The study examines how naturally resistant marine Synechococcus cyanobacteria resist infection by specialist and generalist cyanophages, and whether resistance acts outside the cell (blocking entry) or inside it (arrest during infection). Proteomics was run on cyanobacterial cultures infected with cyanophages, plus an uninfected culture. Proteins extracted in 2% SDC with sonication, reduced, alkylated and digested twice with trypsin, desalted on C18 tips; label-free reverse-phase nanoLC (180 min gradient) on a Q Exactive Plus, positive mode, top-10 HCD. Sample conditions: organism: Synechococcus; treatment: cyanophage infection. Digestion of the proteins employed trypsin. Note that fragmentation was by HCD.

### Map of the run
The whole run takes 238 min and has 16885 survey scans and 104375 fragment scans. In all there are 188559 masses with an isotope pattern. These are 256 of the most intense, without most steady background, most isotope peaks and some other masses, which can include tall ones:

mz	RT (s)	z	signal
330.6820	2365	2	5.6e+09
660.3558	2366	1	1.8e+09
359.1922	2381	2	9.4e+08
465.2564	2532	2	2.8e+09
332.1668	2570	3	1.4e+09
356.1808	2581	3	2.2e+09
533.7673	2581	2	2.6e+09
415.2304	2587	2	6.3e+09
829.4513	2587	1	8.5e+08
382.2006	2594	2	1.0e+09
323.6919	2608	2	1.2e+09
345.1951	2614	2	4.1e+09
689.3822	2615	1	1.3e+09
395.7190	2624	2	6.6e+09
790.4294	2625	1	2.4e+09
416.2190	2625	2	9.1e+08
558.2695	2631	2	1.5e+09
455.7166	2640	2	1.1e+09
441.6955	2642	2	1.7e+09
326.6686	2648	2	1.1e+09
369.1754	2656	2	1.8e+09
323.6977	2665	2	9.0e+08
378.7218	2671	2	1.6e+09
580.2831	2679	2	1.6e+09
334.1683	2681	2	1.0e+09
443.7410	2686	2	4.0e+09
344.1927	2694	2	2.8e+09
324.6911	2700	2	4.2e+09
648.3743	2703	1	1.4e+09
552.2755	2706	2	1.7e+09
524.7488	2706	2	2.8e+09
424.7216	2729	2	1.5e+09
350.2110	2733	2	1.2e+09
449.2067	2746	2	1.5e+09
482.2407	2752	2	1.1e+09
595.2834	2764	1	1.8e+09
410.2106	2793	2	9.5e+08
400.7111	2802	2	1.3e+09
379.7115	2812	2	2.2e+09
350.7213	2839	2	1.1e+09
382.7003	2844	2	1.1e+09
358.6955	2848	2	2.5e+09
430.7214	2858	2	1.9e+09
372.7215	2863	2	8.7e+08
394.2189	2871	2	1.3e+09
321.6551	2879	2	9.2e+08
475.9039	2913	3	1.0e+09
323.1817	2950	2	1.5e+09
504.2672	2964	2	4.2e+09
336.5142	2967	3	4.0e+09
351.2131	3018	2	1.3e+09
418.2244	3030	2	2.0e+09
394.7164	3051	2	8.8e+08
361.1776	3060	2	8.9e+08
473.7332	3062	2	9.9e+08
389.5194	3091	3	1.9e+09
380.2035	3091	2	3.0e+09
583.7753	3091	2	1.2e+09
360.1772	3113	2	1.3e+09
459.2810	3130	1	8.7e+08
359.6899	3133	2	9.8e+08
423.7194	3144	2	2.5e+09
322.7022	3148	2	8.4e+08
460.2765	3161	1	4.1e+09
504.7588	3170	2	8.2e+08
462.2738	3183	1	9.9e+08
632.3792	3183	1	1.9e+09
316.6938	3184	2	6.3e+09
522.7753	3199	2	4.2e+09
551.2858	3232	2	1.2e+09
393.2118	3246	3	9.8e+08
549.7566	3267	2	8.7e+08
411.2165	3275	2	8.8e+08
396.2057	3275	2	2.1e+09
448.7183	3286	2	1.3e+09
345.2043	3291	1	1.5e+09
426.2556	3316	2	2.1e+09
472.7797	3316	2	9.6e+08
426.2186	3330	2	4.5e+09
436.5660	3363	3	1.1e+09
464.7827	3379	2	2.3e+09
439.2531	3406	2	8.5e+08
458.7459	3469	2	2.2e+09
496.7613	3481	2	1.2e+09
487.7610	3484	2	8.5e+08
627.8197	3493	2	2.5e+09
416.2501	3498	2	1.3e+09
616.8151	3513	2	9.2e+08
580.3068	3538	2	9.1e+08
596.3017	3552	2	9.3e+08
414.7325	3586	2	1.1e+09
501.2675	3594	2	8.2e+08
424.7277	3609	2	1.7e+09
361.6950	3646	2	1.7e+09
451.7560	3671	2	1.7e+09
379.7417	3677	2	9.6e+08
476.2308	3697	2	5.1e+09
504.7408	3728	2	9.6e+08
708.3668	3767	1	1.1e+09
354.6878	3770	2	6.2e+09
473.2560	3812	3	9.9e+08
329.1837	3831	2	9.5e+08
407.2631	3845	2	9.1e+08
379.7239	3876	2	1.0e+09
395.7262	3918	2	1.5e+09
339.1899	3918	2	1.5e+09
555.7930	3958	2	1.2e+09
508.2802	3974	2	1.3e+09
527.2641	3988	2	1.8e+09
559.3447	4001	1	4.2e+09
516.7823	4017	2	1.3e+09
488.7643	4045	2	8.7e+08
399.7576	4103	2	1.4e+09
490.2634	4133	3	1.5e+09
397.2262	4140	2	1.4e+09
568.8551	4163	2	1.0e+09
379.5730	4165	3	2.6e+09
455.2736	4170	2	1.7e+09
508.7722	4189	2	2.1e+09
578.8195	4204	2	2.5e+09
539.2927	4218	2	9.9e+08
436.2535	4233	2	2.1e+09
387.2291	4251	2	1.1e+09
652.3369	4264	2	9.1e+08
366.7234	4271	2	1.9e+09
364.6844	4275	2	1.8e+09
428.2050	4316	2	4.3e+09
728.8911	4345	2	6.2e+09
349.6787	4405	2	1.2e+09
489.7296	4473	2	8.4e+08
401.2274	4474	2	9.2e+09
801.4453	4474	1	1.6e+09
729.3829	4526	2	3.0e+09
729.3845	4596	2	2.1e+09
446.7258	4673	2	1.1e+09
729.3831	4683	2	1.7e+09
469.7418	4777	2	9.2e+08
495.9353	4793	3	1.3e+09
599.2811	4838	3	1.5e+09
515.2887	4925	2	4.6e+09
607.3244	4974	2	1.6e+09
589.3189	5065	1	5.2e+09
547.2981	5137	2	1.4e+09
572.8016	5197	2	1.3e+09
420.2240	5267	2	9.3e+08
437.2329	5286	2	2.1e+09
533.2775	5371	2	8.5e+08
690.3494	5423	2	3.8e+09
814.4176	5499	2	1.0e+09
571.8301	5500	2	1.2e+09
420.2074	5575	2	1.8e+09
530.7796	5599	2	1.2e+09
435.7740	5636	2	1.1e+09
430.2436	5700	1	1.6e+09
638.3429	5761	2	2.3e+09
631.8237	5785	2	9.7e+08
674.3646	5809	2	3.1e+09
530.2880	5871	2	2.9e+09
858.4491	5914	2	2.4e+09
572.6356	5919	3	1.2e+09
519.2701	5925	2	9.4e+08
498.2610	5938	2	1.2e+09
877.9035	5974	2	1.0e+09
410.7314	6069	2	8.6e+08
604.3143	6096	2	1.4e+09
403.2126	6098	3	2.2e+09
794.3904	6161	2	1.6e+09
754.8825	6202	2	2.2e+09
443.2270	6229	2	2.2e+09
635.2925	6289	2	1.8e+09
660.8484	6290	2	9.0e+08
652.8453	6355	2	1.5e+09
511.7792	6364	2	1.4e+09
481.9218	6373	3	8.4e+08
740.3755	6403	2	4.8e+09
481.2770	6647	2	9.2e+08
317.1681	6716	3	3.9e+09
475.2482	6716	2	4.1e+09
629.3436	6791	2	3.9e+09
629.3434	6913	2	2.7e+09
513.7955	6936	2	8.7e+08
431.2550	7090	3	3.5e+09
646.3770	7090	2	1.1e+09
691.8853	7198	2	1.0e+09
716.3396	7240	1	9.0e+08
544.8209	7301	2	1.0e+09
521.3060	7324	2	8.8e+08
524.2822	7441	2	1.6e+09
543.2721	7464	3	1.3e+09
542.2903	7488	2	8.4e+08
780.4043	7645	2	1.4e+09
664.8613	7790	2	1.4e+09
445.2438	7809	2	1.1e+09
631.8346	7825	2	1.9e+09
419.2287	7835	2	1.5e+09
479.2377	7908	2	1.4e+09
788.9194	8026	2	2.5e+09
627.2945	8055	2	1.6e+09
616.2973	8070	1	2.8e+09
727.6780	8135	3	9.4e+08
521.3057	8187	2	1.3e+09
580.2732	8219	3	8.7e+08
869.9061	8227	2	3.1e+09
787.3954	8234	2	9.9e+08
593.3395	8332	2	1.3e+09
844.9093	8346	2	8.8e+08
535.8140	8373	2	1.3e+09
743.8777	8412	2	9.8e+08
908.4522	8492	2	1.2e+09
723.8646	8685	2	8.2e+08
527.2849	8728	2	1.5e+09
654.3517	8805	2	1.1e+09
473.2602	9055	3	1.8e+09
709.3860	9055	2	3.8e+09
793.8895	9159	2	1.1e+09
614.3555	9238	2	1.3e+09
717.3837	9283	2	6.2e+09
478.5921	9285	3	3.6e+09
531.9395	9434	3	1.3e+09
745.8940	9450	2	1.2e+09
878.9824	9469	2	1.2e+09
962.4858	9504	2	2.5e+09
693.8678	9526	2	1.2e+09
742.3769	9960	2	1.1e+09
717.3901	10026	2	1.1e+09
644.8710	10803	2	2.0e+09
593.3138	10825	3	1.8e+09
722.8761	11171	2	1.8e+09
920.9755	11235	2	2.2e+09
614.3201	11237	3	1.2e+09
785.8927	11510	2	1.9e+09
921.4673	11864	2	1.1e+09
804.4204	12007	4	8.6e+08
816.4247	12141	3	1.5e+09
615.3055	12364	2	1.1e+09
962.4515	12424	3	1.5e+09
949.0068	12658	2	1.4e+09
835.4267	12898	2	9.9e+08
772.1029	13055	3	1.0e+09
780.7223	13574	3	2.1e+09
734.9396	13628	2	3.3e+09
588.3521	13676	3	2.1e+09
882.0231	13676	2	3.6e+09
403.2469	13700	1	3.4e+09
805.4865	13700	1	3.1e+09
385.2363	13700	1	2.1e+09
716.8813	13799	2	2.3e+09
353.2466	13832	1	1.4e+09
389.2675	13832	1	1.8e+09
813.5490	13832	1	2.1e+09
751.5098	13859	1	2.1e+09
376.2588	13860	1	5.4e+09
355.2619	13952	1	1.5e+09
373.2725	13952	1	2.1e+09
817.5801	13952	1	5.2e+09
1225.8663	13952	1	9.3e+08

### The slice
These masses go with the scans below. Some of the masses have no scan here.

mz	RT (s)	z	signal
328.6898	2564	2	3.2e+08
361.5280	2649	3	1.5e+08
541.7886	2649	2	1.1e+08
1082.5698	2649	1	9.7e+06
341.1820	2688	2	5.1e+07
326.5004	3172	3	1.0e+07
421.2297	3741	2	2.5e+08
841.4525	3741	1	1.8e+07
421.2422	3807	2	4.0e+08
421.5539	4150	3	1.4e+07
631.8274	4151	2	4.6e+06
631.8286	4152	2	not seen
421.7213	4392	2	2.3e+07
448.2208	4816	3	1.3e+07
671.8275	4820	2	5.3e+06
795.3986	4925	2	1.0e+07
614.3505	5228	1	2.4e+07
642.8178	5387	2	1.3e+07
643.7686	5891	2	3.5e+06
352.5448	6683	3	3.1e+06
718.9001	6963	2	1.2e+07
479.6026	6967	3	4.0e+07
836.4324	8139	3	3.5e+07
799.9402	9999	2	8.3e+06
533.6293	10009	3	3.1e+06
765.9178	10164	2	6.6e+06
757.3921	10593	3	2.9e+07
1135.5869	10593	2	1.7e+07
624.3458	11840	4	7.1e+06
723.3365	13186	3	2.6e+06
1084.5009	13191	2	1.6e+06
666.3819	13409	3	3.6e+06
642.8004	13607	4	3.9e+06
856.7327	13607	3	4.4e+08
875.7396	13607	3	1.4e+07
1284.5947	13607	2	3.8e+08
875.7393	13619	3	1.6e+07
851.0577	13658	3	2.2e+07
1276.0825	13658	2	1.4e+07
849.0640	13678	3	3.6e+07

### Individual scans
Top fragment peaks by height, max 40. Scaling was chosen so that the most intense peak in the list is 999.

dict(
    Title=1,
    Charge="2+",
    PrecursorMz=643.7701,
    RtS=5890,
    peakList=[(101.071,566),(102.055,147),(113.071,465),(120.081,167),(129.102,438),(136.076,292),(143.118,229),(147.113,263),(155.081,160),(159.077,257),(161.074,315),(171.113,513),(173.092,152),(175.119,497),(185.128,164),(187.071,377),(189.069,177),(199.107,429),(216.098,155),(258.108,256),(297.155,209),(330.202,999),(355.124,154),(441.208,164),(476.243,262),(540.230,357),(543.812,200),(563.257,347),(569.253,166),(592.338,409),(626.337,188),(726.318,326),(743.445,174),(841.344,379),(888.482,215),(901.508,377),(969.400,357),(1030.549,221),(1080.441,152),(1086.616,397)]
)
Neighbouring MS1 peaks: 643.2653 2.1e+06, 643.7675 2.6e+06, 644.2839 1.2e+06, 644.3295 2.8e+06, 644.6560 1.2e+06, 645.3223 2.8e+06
Interpreted peaks: y1 175.119 | y4 563.257 | y5 726.318 | y6 841.344 | y7 969.400 | b2 189.069 | y8-NH3 1080.441 | y8-H2O^2+ 540.230 | a2 161.074 | imm(Q) 101.071 | imm(Y) 136.076
Best match: GMQQDYSWDR via the M+1 peak [secure, 99%]

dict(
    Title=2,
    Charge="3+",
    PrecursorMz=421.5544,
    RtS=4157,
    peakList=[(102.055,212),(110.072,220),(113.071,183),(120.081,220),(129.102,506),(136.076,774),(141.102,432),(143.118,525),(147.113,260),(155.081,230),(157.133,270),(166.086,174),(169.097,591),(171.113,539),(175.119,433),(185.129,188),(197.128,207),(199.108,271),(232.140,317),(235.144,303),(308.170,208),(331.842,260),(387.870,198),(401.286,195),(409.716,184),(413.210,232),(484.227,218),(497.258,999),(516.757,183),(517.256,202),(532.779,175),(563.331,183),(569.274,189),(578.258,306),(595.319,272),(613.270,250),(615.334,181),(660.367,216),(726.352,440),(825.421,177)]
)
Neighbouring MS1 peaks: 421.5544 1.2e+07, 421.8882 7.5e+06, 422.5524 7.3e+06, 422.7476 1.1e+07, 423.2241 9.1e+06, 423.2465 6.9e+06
Interpreted peaks: y1 175.119 | y2 232.140 | y4 484.227 | y5 613.270 | y6 726.352 | y7 825.421 | y7^2+ 413.210 | y9^2+ 497.258 | y9^3+ 331.842 | y10^2+ 532.779 | y11^3+ 387.870 | b2 199.108 | a2 171.113 | imm(E) 102.055 | imm(H) 110.072
Best match: TPAPAVLEHDGR [secure, 99%]

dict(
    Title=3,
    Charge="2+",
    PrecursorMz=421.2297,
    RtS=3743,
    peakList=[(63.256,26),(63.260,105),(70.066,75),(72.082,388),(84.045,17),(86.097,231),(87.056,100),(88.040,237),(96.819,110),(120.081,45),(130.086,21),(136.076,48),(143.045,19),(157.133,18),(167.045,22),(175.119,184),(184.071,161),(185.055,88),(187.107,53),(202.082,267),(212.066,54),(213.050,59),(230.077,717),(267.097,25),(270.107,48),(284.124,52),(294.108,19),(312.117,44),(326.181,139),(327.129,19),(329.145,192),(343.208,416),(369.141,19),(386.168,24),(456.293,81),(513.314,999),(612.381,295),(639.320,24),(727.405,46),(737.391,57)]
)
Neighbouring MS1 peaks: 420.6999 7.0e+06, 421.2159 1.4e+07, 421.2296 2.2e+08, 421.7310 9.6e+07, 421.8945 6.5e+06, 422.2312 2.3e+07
Interpreted peaks: y1 175.119 | y3 343.208 | y4 456.293 | y5 513.314 | y6 612.381 | y7 727.405 | b2 230.077 | b3 329.145 | b4 386.168 | y3-NH3 326.181 | b2-H2O 212.066 | b2-NH3 213.050 | b3-NH3 312.117 | b4-NH3 369.141 | a1 87.056 | a2 202.082 | imm(P) 70.066 | imm(V) 72.082 | imm(L/I) 86.097 | imm(D) 88.040
Best match: NDVGLPAR [secure, 99%]

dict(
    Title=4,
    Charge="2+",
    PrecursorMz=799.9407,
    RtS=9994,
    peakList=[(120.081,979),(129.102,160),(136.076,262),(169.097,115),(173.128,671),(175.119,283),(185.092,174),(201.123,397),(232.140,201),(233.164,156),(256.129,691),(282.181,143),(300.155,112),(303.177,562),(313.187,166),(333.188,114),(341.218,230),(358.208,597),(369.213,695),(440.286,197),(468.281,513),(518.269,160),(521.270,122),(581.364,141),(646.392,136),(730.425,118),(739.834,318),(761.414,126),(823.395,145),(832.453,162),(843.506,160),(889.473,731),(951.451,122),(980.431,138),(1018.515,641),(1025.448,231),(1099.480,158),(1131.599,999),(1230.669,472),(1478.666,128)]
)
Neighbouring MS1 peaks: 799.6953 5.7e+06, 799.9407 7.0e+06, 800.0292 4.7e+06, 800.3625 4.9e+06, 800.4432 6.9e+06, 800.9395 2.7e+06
Interpreted peaks: y1 175.119 | y3 333.188 | y6 646.392 | y7 761.414 | y8 832.453 | y9 889.473 | y10 1018.515 | y11 1131.599 | y12 1230.669 | b2 185.092 | b3 256.129 | b4 369.213 | b5 468.281 | b6 581.364 | a4 341.218 | a5 440.286 | internal PA 169.097 | internal TV-CO 173.128 | internal TV 201.123 | internal PAL 282.181 | internal LEG 300.155
Best match: SPALVLEGADLTVSAR [secure, 99%]

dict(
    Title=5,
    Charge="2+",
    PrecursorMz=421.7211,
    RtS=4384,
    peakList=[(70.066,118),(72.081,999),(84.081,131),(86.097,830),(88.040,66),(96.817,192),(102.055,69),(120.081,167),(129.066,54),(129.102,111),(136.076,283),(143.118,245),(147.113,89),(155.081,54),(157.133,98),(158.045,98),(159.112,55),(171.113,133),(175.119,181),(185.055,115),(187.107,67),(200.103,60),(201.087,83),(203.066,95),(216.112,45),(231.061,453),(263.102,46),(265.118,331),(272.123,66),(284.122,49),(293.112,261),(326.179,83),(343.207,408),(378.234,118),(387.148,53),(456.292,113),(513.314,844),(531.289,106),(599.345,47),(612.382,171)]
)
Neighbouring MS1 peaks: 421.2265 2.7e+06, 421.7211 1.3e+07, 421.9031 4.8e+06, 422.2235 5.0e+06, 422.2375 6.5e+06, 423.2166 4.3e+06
Against scan 3, the neutral mass is about 0.98 Da heavier. Recurring here: that scan's y1, y3, y4, y5 and y6. Moved by the same mass: scan 3's b2 to 231.061, b4 to 387.148.
Interpreted peaks: y1 175.119 | y3 343.207 | y4 456.292 | y5 513.314 | y6 612.382 | b2 231.061 | b4 387.148 | y3-NH3 326.179 | a1 88.040 | a2 203.066 | internal GL-CO 143.118 | internal GL 171.113 | internal DVG 272.123 | imm(P) 70.066 | imm(V) 72.081 | imm(L/I) 86.097
Best match: N[+0.9840]DVGLPAR [secure, 98%]

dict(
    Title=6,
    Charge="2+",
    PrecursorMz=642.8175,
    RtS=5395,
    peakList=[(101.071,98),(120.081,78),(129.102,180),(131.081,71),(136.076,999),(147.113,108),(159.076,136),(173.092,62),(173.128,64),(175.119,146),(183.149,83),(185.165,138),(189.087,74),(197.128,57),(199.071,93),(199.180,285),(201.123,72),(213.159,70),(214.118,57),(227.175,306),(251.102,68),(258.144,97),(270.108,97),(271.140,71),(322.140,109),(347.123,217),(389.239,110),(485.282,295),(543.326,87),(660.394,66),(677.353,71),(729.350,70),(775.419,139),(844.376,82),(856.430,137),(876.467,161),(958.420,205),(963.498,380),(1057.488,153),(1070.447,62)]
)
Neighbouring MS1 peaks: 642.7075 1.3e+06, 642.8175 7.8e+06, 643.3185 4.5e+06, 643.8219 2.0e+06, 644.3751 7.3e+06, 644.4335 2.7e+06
Interpreted peaks: y1 147.113 | y3 389.239 | y6 660.394 | y7 775.419 | y8 876.467 | y9 963.498 | b2 159.076 | b3 322.140 | y1-H2O 129.102 | y2-H2O 258.144 | a2 131.081 | internal AT 173.092 | internal TV-CO 173.128 | internal VL-CO 185.165 | internal ST 189.087 | internal TV 201.123 | internal VL 213.159 | internal YS 251.102 | imm(Y) 136.076
Best match: TGYSTDATVLEK [secure, 99%]
Further peaks fit a co-eluting peptide: LLVNDEDPNVR/2 at m/z 642.33, with y1 175.119 | b2 227.175 | y4 485.282 | y6 729.350 | y7 844.376 | y8 958.420 | y9 1057.488

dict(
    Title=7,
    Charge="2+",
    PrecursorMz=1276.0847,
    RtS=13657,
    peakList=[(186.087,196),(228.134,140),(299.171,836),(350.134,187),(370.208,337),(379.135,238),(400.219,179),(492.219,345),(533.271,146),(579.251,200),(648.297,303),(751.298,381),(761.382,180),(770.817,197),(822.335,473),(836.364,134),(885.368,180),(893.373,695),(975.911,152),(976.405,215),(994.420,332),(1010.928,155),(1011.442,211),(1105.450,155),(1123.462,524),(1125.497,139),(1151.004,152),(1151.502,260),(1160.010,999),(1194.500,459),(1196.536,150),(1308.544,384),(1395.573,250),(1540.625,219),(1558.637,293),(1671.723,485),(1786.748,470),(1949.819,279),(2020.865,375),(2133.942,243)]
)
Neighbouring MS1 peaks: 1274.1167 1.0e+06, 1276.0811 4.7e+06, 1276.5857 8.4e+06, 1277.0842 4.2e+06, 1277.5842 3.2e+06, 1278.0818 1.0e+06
Interpreted peaks: b4 379.135 | b5 492.219 | b6 579.251 | b8 751.298 | b9 822.335 | b10 893.373 | b11 994.420 | b12 1123.462 | b13 1194.500 | b14 1308.544 | b15 1395.573 | b16 1558.637 | b17 1671.723 | b17^2+ 836.364 | b18 1786.748 | b19 1949.819 | b20 2020.865 | b20^2+ 1010.928 | b21 2133.942 | b23^2+ 1160.010 | y4-H2O 400.219 | b11-H2O 976.405 | b12-H2O 1105.450 | b16-H2O 1540.625 | b16-H2O^2+ 770.817 | b18-NH3^2+ 885.368 | b23-H2O^2+ 1151.004 | b23-NH3^2+ 1151.502 | internal AN 186.087 | internal IN 228.134 | internal AIN 299.171 | internal DYA 350.134 | internal AINA 370.208
Best match: SN[-17.0265]HGLSGDAATEANSYIDYAINALT [favoured, 70%]

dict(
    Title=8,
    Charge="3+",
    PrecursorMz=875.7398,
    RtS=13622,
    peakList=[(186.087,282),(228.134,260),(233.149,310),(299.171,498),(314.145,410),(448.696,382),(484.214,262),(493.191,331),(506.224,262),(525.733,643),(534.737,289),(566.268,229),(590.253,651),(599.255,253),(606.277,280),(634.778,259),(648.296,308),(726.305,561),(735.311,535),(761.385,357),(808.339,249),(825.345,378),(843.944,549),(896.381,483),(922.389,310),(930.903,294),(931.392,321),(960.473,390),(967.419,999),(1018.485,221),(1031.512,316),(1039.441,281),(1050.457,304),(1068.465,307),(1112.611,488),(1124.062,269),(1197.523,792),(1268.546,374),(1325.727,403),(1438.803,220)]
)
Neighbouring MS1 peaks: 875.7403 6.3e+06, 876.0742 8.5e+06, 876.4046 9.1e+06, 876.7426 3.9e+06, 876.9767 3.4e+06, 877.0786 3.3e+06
Interpreted peaks: y2 233.149 | b5 566.268 | b8 825.345 | b9 896.381 | b9^2+ 448.696 | b10 967.419 | b10^2+ 484.214 | b11 1068.465 | b11^2+ 534.737 | b12 1197.523 | b12^2+ 599.255 | b13 1268.546 | b13^2+ 634.778 | b15^2+ 735.311 | b18^2+ 930.903 | b11-H2O 1050.457 | b11-H2O^2+ 525.733 | b12-H2O^2+ 590.253 | b15-H2O^2+ 726.305 | b16-NH3^2+ 808.339 | b18-NH3^2+ 922.389 | b20-NH3^2+ 1039.441 | internal AN 186.087 | internal IN 228.134 | internal AIN 299.171
Best match: [+57.0215]-SNHGLSGDAATEANSYIDYAINALT [outside chance, 25%]; or SNH[+57.0215]GLSGDAATEANSYIDYAINALT [outside chance, 15%]
The peaks do not settle the modification site.

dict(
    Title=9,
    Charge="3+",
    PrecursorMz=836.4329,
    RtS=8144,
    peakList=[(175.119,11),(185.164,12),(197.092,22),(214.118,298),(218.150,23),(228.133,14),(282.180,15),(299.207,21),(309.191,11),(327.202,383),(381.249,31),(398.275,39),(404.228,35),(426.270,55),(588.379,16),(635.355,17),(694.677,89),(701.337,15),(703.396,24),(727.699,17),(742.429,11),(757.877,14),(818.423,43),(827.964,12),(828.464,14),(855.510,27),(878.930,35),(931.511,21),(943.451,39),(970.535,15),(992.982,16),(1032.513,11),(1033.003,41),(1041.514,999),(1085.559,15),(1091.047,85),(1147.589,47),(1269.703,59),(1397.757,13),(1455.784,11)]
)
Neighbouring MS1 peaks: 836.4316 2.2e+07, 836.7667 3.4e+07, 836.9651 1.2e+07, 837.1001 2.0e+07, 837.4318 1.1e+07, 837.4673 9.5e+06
Interpreted peaks: y1 175.119 | y12^2+ 701.337 | y13^2+ 757.877 | y15^2+ 878.930 | y16^2+ 943.451 | y17^2+ 992.982 | y18^2+ 1041.514 | y19^2+ 1091.047 | y19^3+ 727.699 | y20^2+ 1147.589 | b2 214.118 | b3 327.202 | b4 426.270 | y18-H2O^2+ 1032.513 | y18-NH3^2+ 1033.003 | b2-NH3 197.092 | b3-H2O 309.191 | a3 299.207 | a4 398.275 | internal NL 228.133
Best match: VNLVPVENQLSSGQPVEEEQRR [probable, 90%]

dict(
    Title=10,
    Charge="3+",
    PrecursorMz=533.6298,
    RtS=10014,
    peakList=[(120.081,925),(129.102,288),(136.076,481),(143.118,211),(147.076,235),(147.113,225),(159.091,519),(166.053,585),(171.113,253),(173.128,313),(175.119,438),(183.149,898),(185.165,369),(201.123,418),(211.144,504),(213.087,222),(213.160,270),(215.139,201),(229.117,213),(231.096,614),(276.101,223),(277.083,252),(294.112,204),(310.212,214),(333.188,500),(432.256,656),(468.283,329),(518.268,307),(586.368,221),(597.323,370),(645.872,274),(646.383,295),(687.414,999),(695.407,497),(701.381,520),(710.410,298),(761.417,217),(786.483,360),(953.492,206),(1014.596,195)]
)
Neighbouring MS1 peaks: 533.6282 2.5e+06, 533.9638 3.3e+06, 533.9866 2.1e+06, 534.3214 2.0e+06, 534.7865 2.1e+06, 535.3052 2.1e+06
The same neutral mass as scan 4, in a different charge state and at about the same time. Recurring here: scan 4's b5, y1, y3, y6 and y7.
Interpreted peaks: y1 175.119 | y3 333.188 | y4 432.256 | y6 646.383 | y7 761.417 | b5 468.283 | b7 710.410 | b10 953.492
Best match: SPALVLEGADLTVSAR [probable, 90%]

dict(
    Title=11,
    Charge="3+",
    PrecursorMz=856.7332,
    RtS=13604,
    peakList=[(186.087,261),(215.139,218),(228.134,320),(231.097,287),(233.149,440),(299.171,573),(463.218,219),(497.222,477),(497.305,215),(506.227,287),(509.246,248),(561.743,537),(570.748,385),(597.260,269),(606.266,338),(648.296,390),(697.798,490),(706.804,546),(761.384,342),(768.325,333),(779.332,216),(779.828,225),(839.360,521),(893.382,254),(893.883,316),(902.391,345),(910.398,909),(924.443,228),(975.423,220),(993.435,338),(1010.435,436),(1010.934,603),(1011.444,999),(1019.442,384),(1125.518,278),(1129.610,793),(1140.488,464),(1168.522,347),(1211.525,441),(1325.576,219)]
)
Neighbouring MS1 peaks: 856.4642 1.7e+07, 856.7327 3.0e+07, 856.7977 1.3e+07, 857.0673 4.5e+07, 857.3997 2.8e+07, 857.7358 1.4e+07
Interpreted peaks: y2 233.149 | b5 509.246 | b8 768.325 | b9 839.360 | b10 910.398 | b11 1011.444 | b11^2+ 506.227 | b12 1140.488 | b12^2+ 570.748 | b13 1211.525 | b13^2+ 606.266 | b14 1325.576 | b15^2+ 706.804 | b18^2+ 902.391 | b20^2+ 1019.442 | b23^2+ 1168.522 | y2-H2O 215.139 | b11-H2O 993.435 | b11-H2O^2+ 497.222 | b12-H2O^2+ 561.743 | b13-H2O^2+ 597.260 | b15-H2O^2+ 697.798 | b16-H2O^2+ 779.332 | b16-NH3^2+ 779.828 | b18-NH3^2+ 893.883 | b20-H2O^2+ 1010.435 | b20-NH3^2+ 1010.934 | internal AN 186.087 | internal IN 228.134 | internal TE 231.097 | internal AIN 299.171 | internal IDYA 463.218
Best match: SNHGLSGDAATEANSYIDYAINALT [secure, 99%]

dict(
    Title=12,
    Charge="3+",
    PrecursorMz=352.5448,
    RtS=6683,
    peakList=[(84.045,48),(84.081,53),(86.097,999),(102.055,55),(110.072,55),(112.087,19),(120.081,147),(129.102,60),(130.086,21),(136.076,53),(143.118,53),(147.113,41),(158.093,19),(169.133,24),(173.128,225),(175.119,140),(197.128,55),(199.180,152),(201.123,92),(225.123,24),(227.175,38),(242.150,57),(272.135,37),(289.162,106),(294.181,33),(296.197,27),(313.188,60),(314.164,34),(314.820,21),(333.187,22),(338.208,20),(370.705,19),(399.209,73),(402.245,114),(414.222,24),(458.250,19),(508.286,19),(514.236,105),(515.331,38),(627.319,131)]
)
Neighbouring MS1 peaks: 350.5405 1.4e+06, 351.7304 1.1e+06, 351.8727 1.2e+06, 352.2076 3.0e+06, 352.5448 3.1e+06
Interpreted peaks: y1 175.119 | y2 289.162 | y3 402.245 | y4 515.331 | b2 242.150 | b3 313.188 | y1-NH3 158.093 | y2-NH3 272.135 | b2-NH3 225.123 | internal LI-CO 199.180 | internal LI 227.175 | imm(E-H2O) 84.045 | imm(L/I) 86.097 | imm(E) 102.055 | imm(R-NH3) 112.087
Best match: IQAVELINR [secure, 99%]

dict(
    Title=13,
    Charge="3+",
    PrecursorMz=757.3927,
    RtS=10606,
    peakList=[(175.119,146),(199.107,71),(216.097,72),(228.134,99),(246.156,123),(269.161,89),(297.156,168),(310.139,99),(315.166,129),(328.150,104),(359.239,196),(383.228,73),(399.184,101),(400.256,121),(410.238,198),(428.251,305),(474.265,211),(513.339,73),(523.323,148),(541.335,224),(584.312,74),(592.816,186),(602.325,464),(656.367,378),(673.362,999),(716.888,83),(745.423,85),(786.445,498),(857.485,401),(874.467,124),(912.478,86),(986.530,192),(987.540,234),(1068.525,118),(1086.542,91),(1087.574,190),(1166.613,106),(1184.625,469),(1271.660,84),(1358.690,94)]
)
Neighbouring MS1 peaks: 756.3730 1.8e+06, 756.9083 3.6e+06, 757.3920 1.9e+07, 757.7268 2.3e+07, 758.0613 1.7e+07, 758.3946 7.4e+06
Interpreted peaks: y1 175.119 | y2 246.156 | y3 359.239 | y4 474.265 | y5 602.325 | y6 673.362 | y7 786.445 | y8 857.485 | y9 986.530 | y10 1087.574 | y11 1184.625 | y11^2+ 592.816 | y12 1271.660 | y13 1358.690 | b3 216.097 | b4 315.166 | b5 428.251 | b6 541.335 | b10 912.478 | b12 1086.542 | y5-H2O 584.312 | y11-H2O 1166.613 | b4-H2O 297.156 | b5-H2O 410.238 | b6-H2O 523.323 | b12-H2O 1068.525 | a5 400.256 | a6 513.339 | internal PT 199.107 | internal PTE-H2O 310.139 | internal PTE 328.150 | internal PTEA 399.184 | y9 iso1 987.540
Best match: AGSVLIGDAQSSPTEALAQDIAR [secure, 99%]

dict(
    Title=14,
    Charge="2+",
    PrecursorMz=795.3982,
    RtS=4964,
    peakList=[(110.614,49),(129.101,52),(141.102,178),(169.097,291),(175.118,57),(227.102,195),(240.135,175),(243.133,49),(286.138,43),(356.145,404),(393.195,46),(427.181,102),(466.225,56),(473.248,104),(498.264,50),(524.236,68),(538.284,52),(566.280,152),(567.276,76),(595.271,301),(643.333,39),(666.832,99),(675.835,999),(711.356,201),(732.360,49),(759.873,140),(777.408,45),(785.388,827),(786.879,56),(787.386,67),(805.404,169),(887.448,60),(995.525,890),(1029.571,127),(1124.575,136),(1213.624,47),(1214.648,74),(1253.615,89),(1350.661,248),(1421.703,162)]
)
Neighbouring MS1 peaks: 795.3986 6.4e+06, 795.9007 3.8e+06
Interpreted peaks: y1 175.118 | y5 473.248 | y8 785.388 | y8^2+ 393.195 | y10 995.525 | y10^2+ 498.264 | y11 1124.575 | y12 1253.615 | y13 1350.661 | y13^2+ 675.835 | y14 1421.703 | y14^2+ 711.356 | y15^2+ 759.873 | b2 169.097 | b3 240.135 | b5 466.225 | b6 595.271 | b8 805.404 | y13-H2O^2+ 666.832 | b8-H2O 787.386 | a2 141.102 | a6 567.276 | a8 777.408 | precursor-NH3^2+ 786.879 | internal PE 227.102 | internal PEE 356.145 | internal APEE 427.181 | internal PAPEE 524.236 | internal PEEPI 566.280
Best match: APAPEEPIPSQGPSGR [secure, 99%]

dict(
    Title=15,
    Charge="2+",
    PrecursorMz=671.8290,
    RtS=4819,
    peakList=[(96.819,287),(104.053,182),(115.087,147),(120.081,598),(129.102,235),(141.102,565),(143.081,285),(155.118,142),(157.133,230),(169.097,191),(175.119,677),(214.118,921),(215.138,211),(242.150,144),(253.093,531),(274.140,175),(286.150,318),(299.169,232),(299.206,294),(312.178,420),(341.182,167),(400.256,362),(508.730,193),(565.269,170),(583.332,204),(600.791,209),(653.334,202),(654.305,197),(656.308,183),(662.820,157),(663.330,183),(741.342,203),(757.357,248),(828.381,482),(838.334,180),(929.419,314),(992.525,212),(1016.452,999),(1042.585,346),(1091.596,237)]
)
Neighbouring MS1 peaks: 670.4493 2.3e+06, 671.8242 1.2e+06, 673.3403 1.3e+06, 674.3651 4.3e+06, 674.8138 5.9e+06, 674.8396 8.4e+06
Interpreted peaks: y1 175.119 | y2 312.178 | y5 741.342 | y6 828.381 | y7 929.419 | y8 1016.452 | y8^2+ 508.730 | y9^2+ 565.269 | y10^2+ 600.791 | b2 143.081 | b3 214.118 | a2 115.087 | precursor-H2O^2+ 662.820 | internal DH 253.093
Best match: AAAISTSWQDHR [secure, 99%]

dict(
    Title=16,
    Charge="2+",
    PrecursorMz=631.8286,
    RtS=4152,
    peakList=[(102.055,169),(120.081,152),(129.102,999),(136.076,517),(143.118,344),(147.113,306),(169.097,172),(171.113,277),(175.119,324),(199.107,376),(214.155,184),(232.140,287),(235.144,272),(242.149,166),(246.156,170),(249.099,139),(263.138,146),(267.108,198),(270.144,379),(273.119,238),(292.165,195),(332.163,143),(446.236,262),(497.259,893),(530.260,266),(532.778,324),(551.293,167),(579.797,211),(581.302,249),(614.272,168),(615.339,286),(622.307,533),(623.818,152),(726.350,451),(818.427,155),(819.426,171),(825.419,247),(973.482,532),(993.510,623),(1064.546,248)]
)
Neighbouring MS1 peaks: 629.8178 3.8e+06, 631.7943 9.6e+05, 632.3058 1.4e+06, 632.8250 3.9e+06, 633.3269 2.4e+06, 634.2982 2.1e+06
Same neutral mass as scan 2, in a different charge state and at about the same time. The peaks in common include that scan's b2, y1, y2, y6, y7, y9^2+ and y10^2+.
Interpreted peaks: y1 175.119 | y2 232.140 | y6 726.350 | y7 825.419 | y9 993.510 | y9^2+ 497.259 | y10 1064.546 | y10^2+ 532.778 | y11^2+ 581.302 | b2 199.107 | b3 270.144 | a2 171.113 | a3 242.149 | internal PA 169.097 | internal EH-H2O 249.099 | internal EH 267.108 | imm(E) 102.055
Best match: TPAPAVLEHDGR [secure, 99%]

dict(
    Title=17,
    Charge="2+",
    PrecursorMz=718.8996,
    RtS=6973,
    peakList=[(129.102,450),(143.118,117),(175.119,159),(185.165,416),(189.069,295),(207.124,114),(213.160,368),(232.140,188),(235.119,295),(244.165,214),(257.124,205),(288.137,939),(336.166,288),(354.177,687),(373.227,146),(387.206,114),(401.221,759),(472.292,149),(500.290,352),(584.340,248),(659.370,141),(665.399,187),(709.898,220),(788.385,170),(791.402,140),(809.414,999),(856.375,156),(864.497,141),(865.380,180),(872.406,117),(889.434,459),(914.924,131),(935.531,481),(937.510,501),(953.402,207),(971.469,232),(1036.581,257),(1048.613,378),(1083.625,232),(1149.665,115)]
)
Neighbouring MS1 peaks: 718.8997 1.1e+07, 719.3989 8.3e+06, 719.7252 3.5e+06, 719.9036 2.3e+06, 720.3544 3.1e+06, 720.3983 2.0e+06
Interpreted peaks: y2 257.124 | y3 354.177 | y8 809.414 | y9 937.510 | y10 1036.581 | y11 1149.665 | b2 189.069 | b3 288.137 | b4 401.221 | b5 500.290 | b11 1083.625 | b13^2+ 659.370 | y3-H2O 336.166 | y8-H2O 791.402 | a4 373.227 | a5 472.292 | precursor-H2O^2+ 709.898 | internal VL-CO 185.165 | internal PH-CO 207.124 | internal VL 213.160 | internal PH 235.119
Best match: GMVLVKPGSITPHT [secure, 99%]

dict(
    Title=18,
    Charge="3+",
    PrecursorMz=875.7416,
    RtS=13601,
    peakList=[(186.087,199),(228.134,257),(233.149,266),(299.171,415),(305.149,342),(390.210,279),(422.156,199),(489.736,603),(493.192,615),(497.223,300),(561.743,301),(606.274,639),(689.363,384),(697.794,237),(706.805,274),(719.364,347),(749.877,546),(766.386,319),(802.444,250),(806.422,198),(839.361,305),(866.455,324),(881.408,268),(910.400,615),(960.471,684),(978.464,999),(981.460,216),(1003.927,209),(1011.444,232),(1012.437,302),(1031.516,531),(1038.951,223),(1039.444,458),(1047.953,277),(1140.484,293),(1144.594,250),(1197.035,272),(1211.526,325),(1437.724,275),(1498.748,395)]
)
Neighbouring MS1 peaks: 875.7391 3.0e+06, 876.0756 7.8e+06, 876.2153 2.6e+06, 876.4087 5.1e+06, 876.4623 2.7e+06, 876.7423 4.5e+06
Interpreted peaks: y2 233.149 | b9 839.361 | b10 910.400 | b11 1011.444 | b12 1140.484 | b13 1211.526 | b13^2+ 606.274 | b15^2+ 706.805 | b19^2+ 1012.437 | b20^2+ 1047.953 | b23^2+ 1197.035 | b11-H2O^2+ 497.223 | b12-H2O^2+ 561.743 | b15-H2O^2+ 697.794 | b19-NH3^2+ 1003.927 | b20-H2O^2+ 1038.951 | b20-NH3^2+ 1039.444 | internal AIN 299.171
Best match: SNHGLSGDAATEANSYID[+57.0215]YAINALT [outside chance, 35%]

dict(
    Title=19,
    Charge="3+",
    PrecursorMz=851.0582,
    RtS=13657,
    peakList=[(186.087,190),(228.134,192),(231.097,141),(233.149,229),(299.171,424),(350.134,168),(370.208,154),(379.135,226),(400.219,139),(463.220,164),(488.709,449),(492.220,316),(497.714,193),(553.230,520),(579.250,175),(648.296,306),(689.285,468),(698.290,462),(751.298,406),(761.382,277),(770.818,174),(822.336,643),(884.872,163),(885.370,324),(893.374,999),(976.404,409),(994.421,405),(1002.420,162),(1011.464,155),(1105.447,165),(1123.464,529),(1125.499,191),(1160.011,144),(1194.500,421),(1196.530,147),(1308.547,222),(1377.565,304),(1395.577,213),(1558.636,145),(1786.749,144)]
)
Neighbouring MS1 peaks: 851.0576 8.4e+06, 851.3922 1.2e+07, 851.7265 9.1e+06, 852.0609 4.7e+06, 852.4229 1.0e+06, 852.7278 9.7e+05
Relative to scan 11, this peptide measures about 17.02 Da lighter. Shared peaks include scan 11's y2. Moved by the same mass: that scan's b5 to 492.220, b8 to 751.298, b9 to 822.336, b10 to 893.374, b11 to 994.421.
Interpreted peaks: y2 233.149 | b4 379.135 | b5 492.220 | b6 579.250 | b8 751.298 | b9 822.336 | b10 893.374 | b11 994.421 | b11^2+ 497.714 | b12 1123.464 | b13 1194.500 | b14 1308.547 | b15 1395.577 | b15^2+ 698.290 | b16 1558.636 | b18 1786.749 | b23^2+ 1160.011 | y4-H2O 400.219 | b11-H2O 976.404 | b11-H2O^2+ 488.709 | b12-H2O 1105.447 | b12-H2O^2+ 553.230 | b15-H2O 1377.565 | b15-H2O^2+ 689.285 | b16-H2O^2+ 770.818 | b18-H2O^2+ 884.872 | b18-NH3^2+ 885.370 | b20-NH3^2+ 1002.420 | internal AN 186.087 | internal IN 228.134 | internal TE 231.097 | internal AIN 299.171 | internal DYA 350.134 | internal AINA 370.208 | internal IDYA 463.220
Best match: SN[-17.0265]HGLSGDAATEANSYIDYAINALT [favoured, 70%]

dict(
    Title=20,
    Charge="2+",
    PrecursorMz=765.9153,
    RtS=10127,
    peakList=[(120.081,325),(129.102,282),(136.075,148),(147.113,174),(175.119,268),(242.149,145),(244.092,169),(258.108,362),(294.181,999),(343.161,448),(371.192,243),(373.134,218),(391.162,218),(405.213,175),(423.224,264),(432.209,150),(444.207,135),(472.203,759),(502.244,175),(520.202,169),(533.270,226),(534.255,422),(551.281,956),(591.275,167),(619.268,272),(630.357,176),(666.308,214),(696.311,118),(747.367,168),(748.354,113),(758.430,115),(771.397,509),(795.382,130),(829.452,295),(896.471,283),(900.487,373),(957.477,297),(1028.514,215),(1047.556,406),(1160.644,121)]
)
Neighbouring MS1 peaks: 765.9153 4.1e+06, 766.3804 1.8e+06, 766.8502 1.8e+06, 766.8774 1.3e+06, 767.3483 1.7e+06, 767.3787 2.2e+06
Interpreted peaks: y1 175.119 | y6 630.357 | y8 829.452 | y9 900.487 | y10 1047.556 | y11 1160.644 | b3 242.149 | b4 371.192 | internal GAE 258.108 | imm(F) 120.081
Best match: IGAELFAAQGLAVDR [secure, 99%]

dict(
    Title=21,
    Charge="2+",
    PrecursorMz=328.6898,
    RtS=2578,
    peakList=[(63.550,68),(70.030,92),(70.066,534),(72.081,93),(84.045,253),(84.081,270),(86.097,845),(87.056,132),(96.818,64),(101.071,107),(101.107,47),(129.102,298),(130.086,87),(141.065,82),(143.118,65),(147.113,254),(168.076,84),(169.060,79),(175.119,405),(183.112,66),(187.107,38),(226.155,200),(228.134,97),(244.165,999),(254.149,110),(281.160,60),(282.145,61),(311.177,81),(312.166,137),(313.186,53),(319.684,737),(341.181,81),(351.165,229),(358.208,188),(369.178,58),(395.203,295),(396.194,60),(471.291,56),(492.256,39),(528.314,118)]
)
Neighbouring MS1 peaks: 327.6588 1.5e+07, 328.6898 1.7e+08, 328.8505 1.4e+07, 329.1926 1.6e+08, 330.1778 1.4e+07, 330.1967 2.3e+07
Interpreted peaks: nothing assigned
Best match: no reliable match

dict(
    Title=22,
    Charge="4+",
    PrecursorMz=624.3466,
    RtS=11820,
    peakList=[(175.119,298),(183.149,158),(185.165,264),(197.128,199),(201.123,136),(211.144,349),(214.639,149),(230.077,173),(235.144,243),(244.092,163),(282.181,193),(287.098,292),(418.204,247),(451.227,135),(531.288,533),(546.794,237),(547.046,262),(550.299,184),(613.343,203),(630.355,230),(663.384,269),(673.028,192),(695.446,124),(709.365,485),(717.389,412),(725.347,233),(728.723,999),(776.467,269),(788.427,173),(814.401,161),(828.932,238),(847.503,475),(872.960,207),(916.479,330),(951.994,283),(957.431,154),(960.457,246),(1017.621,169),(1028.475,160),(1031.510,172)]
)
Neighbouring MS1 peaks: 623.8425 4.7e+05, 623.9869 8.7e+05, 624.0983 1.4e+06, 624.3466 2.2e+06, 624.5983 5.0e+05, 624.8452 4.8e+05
Interpreted peaks: y1 175.119 | y3^2+ 214.639 | y12^2+ 709.365 | y16^2+ 872.960 | y17^2+ 916.479 | y18^2+ 951.994 | y21^3+ 728.723 | y21^4+ 546.794 | b2 211.144 | a2 183.149 | internal PAL 282.181 | y21^4+ iso1 547.046
Best match: IPVPALASGAAKPGELMAYLDRPR via the M+1 peak [probable, 90%]

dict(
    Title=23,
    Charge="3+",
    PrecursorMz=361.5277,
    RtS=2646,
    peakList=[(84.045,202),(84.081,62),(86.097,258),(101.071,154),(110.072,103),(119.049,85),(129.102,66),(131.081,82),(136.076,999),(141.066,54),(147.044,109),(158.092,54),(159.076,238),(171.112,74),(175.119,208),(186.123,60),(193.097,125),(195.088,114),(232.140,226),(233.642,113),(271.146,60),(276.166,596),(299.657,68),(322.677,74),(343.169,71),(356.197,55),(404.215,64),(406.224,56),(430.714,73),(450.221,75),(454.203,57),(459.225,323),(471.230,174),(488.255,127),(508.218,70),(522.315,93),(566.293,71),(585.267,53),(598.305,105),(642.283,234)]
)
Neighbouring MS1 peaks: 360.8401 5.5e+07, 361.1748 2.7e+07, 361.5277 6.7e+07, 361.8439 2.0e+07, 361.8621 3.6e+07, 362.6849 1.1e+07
Interpreted peaks: y1 175.119 | y2 232.140 | y4 488.255 | y1-NH3 158.092 | y3-NH3 343.169 | y4-NH3 471.230 | a2 129.102 | imm(Q-NH3) 84.045 | imm(L/I) 86.097 | imm(Q) 101.071 | imm(H) 110.072
Best match: VGHSLTQQGR [favoured, 80%]

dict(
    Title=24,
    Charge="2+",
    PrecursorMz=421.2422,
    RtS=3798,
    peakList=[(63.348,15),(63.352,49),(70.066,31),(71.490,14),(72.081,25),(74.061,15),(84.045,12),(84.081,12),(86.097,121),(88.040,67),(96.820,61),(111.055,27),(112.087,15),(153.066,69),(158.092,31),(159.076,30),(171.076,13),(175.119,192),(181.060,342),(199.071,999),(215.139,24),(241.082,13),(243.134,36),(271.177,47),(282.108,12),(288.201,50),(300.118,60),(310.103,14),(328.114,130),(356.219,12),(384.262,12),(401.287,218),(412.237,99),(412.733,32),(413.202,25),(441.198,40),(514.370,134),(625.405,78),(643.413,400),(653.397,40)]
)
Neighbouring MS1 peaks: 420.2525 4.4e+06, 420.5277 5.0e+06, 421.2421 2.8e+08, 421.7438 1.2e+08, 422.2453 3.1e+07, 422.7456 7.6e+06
Interpreted peaks: y1 175.119 | y2 288.201 | y3 401.287 | y4 514.370 | b3 328.114 | b4 441.198 | y1-NH3 158.092 | y2-NH3 271.177 | y3-NH3 384.262 | b3-H2O 310.103 | a1 88.040 | a3 300.118 | a4 413.202 | precursor-H2O^2+ 412.237 | precursor-NH3^2+ 412.733 | imm(P) 70.066 | imm(L/I) 86.097 | imm(R-NH3) 112.087
Best match: DPDLLIR [probable, 95%]

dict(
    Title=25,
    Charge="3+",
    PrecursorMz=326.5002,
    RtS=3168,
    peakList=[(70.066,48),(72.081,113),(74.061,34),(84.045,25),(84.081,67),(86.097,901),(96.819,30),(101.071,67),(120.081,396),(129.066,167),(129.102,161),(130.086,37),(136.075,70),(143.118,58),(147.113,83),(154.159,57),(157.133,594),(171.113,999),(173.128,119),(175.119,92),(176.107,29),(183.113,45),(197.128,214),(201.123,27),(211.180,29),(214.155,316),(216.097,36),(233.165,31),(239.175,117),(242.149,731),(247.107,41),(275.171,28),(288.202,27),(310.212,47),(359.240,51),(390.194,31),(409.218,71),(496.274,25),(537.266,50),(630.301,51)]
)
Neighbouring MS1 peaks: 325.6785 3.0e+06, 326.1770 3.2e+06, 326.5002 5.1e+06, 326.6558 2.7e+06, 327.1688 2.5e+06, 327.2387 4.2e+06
Interpreted peaks: nothing assigned
Best match: no peptide assigned

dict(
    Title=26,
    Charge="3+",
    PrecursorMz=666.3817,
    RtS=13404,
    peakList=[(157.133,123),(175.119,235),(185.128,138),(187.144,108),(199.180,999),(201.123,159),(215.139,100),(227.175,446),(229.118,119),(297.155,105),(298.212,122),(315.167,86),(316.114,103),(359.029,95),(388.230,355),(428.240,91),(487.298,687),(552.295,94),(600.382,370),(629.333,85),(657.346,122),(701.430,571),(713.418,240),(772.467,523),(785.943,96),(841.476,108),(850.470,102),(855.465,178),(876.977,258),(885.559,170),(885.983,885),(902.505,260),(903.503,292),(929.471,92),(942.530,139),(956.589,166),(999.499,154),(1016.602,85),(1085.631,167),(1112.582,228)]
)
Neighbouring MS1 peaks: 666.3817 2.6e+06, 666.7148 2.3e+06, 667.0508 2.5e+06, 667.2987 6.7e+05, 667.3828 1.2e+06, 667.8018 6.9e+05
Interpreted peaks: y1 175.119 | y3 388.230 | y4 487.298 | y5 600.382 | y6 701.430 | y7 772.467 | y8 885.559 | y9 956.589 | y10 1085.631 | y14^2+ 785.943 | y15^2+ 850.470 | y16^2+ 885.983 | y17^2+ 942.530 | b2 227.175 | b3 298.212 | b10 1112.582 | y16-H2O^2+ 876.977 | b17-NH3^2+ 903.503 | a2 199.180 | internal IA-CO 157.133 | internal IA 185.128 | internal TL-CO 187.144 | internal DI-CO 201.123 | internal TL 215.139 | internal DI 229.118 | internal AED 316.114
Best match: IIAEDIEKEALATLVVNR [secure, 99%]

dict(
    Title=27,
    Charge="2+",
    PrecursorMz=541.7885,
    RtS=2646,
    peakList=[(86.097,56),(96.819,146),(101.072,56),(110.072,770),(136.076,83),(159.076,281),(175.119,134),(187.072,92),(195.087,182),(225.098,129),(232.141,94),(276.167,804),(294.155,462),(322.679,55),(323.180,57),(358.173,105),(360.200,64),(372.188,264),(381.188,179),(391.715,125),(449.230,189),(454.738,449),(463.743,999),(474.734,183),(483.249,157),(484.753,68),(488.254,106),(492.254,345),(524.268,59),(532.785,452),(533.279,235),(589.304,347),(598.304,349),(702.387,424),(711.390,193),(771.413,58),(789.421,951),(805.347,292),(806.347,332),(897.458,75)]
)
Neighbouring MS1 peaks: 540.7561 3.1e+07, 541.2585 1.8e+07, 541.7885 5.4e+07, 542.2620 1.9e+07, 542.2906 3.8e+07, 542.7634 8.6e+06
Interpreted peaks: y1 175.119 | y2 232.141 | y3 360.200 | y4 488.254 | y5 589.304 | y6 702.387 | y7 789.421 | y8^2+ 463.743 | y9^2+ 492.254 | b3 294.155 | b4 381.188 | y7-H2O 771.413 | y9-H2O^2+ 483.249 | precursor-H2O^2+ 532.785 | precursor-NH3^2+ 533.279 | internal GH 195.087 | internal HS 225.098 | internal TQQ 358.173 | imm(L/I) 86.097 | imm(Q) 101.072 | imm(H) 110.072
Best match: VGHSLTQQGR [secure, 99%]

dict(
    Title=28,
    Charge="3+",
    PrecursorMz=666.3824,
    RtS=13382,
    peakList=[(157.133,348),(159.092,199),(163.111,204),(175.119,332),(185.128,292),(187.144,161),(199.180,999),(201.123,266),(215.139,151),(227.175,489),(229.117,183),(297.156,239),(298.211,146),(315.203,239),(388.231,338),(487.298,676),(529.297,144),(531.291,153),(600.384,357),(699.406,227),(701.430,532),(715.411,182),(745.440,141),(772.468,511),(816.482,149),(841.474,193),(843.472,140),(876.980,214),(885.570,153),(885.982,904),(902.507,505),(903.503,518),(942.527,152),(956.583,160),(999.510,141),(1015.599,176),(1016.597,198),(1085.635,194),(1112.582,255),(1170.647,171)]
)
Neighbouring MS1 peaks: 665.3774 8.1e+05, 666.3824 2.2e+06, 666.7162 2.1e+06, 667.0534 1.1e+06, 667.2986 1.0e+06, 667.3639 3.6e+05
The same precursor as scan 26 and at about the same time. The peaks in common include scan 26's y4, y5, y6, y7, y9, y10, y16^2+ and y17^2+.
Interpreted peaks: y1 175.119 | y3 388.231 | y4 487.298 | y5 600.384 | y6 701.430 | y7 772.468 | y9 956.583 | y10 1085.635 | y16^2+ 885.982 | y17^2+ 942.527 | b2 227.175 | b3 298.211 | b10 1112.582 | y16-H2O^2+ 876.980 | b17-NH3^2+ 903.503 | a2 199.180 | internal IA-CO 157.133 | internal IA 185.128 | internal TL-CO 187.144 | internal DI-CO 201.123 | internal TL 215.139 | internal DI 229.117
Best match: IIAEDIEKEALATLVVNR [secure, 99%]

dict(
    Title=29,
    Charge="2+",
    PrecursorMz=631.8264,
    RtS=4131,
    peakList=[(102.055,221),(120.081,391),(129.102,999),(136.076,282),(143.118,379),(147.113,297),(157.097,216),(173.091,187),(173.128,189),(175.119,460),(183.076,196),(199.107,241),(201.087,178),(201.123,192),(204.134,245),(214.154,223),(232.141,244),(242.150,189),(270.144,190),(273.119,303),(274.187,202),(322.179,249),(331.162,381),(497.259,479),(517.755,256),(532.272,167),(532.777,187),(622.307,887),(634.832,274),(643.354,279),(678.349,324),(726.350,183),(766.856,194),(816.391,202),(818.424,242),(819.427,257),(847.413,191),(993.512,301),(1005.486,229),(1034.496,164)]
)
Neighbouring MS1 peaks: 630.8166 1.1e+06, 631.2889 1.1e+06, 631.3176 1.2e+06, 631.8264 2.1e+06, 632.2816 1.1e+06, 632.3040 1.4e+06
The same neutral mass as scan 2, in a different charge state and at about the same time. The peaks in common include scan 2's b2, y1, y2, y6, y9^2+ and y10^2+.
Interpreted peaks: y1 175.119 | y2 232.141 | y6 726.350 | y9 993.512 | y9^2+ 497.259 | y10^2+ 532.777 | b2 199.107 | b3 270.144 | a3 242.150 | imm(E) 102.055
Best match: TPAPAVLEHDGR [probable, 90%]

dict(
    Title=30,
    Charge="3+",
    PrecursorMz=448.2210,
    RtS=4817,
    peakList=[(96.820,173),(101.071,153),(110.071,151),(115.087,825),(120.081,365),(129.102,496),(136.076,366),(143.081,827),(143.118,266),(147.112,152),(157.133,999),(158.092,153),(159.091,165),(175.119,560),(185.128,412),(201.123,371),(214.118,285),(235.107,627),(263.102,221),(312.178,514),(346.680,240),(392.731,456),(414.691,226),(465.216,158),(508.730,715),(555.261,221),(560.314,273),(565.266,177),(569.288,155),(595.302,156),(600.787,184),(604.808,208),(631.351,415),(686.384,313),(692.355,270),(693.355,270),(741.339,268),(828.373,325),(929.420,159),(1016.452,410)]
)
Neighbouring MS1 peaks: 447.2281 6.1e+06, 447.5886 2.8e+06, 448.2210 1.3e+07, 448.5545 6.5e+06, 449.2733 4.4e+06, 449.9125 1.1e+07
The same neutral mass as scan 15, at another charge and at about the same time. Recurring here: that scan's y1, y2, y5, y6, y7, y8, y8^2+ and y10^2+.
Interpreted peaks: y1 175.119 | y2 312.178 | y4 555.261 | y5 741.339 | y6 828.373 | y6^2+ 414.691 | y7 929.420 | y7^2+ 465.216 | y8 1016.452 | y8^2+ 508.730 | y10^2+ 600.787 | b2 143.081 | b3 214.118 | y1-NH3 158.092 | a2 115.087 | internal AI-CO 157.133 | internal AI 185.128 | internal IS 201.123 | imm(Q) 101.071 | imm(H) 110.071 | imm(W) 159.091
Best match: AAAISTSWQDHR [secure, 99%]

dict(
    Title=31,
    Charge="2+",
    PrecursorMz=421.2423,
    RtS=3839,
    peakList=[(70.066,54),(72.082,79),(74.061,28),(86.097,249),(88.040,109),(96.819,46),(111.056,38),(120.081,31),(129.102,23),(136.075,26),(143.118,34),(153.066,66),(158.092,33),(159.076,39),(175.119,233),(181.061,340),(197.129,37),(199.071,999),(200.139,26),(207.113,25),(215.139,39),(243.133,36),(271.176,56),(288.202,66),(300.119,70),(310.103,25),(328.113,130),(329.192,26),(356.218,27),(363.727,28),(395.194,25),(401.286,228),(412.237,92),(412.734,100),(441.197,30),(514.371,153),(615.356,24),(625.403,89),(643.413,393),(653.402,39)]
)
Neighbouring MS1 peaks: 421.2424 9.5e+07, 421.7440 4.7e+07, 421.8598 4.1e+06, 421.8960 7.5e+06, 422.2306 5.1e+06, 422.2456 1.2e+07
The same precursor as scan 24. Recurring here: scan 24's b3, b4, y1, y2, y3 and y4.
Interpreted peaks: y1 175.119 | y2 288.202 | y3 401.286 | y4 514.371 | y6^2+ 363.727 | b3 328.113 | b4 441.197 | y1-NH3 158.092 | y2-NH3 271.176 | b3-H2O 310.103 | a1 88.040 | a3 300.119 | precursor-H2O^2+ 412.237 | imm(P) 70.066 | imm(L/I) 86.097
Best match: DPDLLIR [secure, 98%]

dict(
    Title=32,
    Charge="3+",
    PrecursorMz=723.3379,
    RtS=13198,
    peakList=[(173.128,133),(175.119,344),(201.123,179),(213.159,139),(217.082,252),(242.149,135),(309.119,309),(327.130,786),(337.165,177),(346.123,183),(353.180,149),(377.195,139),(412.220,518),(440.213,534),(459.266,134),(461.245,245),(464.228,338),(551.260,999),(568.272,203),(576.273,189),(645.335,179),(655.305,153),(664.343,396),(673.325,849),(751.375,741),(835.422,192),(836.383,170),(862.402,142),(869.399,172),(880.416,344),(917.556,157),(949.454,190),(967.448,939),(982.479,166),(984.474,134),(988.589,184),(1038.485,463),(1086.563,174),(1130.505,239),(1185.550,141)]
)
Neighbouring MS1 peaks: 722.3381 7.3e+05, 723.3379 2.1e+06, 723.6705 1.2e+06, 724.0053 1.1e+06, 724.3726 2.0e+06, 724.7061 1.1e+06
Interpreted peaks: y1 175.119 | y3 377.195 | y4 464.228 | y5 551.260 | y6 664.343 | y7 751.375 | y8 880.416 | y9 967.448 | y10 1038.485 | y11 1185.550 | b4 327.130 | b5 440.213 | b6 568.272 | b7 655.305 | b9 869.399 | b11 1130.505 | y8-H2O 862.402 | b4-H2O 309.119 | a5 412.220 | internal SL-CO 173.128 | internal SL 201.123 | internal SE 217.082 | internal LQ 242.149
Best match: [-17.0265]-QASGLQSDVNFASESLSSAMR [secure, 99%]

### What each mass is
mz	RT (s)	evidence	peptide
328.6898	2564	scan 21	unknown
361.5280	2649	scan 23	VGHSLTQQGR (uncertain)
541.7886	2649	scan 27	VGHSLTQQGR
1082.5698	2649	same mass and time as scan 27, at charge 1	VGHSLTQQGR
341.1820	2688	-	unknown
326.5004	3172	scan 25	unknown
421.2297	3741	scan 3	NDVGLPAR
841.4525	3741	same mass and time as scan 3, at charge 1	NDVGLPAR
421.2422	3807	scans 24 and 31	DPDLLIR
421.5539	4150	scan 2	TPAPAVLEHDGR
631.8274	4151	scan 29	TPAPAVLEHDGR
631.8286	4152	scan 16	TPAPAVLEHDGR
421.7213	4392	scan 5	N[+0.9840]DVGLPAR
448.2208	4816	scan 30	AAAISTSWQDHR
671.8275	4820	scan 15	AAAISTSWQDHR
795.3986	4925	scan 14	APAPEEPIPSQGPSGR
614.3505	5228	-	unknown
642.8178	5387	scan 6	TGYSTDATVLEK
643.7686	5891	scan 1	GMQQDYSWDR via the M+1 peak
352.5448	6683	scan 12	IQAVELINR
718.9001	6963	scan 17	GMVLVKPGSITPHT
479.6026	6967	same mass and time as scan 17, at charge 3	GMVLVKPGSITPHT
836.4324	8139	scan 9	VNLVPVENQLSSGQPVEEEQRR
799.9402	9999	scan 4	SPALVLEGADLTVSAR
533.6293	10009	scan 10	SPALVLEGADLTVSAR
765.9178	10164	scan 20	IGAELFAAQGLAVDR
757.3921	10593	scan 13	AGSVLIGDAQSSPTEALAQDIAR
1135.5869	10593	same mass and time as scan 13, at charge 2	AGSVLIGDAQSSPTEALAQDIAR
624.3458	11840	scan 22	IPVPALASGAAKPGELMAYLDRPR via the M+1 peak
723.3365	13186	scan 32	[-17.0265]-QASGLQSDVNFASESLSSAMR
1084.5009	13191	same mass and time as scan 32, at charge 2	[-17.0265]-QASGLQSDVNFASESLSSAMR
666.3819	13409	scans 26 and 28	IIAEDIEKEALATLVVNR
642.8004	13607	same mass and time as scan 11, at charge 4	SNHGLSGDAATEANSYIDYAINALT
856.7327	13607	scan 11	SNHGLSGDAATEANSYIDYAINALT
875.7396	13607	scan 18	SNHGLSGDAATEANSYID[+57.0215]YAINALT (only a guess)
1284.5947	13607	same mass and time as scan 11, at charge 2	SNHGLSGDAATEANSYIDYAINALT
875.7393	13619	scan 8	[+57.0215]-SNHGLSGDAATEANSYIDYAINALT (only a guess)
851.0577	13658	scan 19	SN[-17.0265]HGLSGDAATEANSYIDYAINALT (uncertain)
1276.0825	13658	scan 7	SN[-17.0265]HGLSGDAATEANSYIDYAINALT (uncertain)
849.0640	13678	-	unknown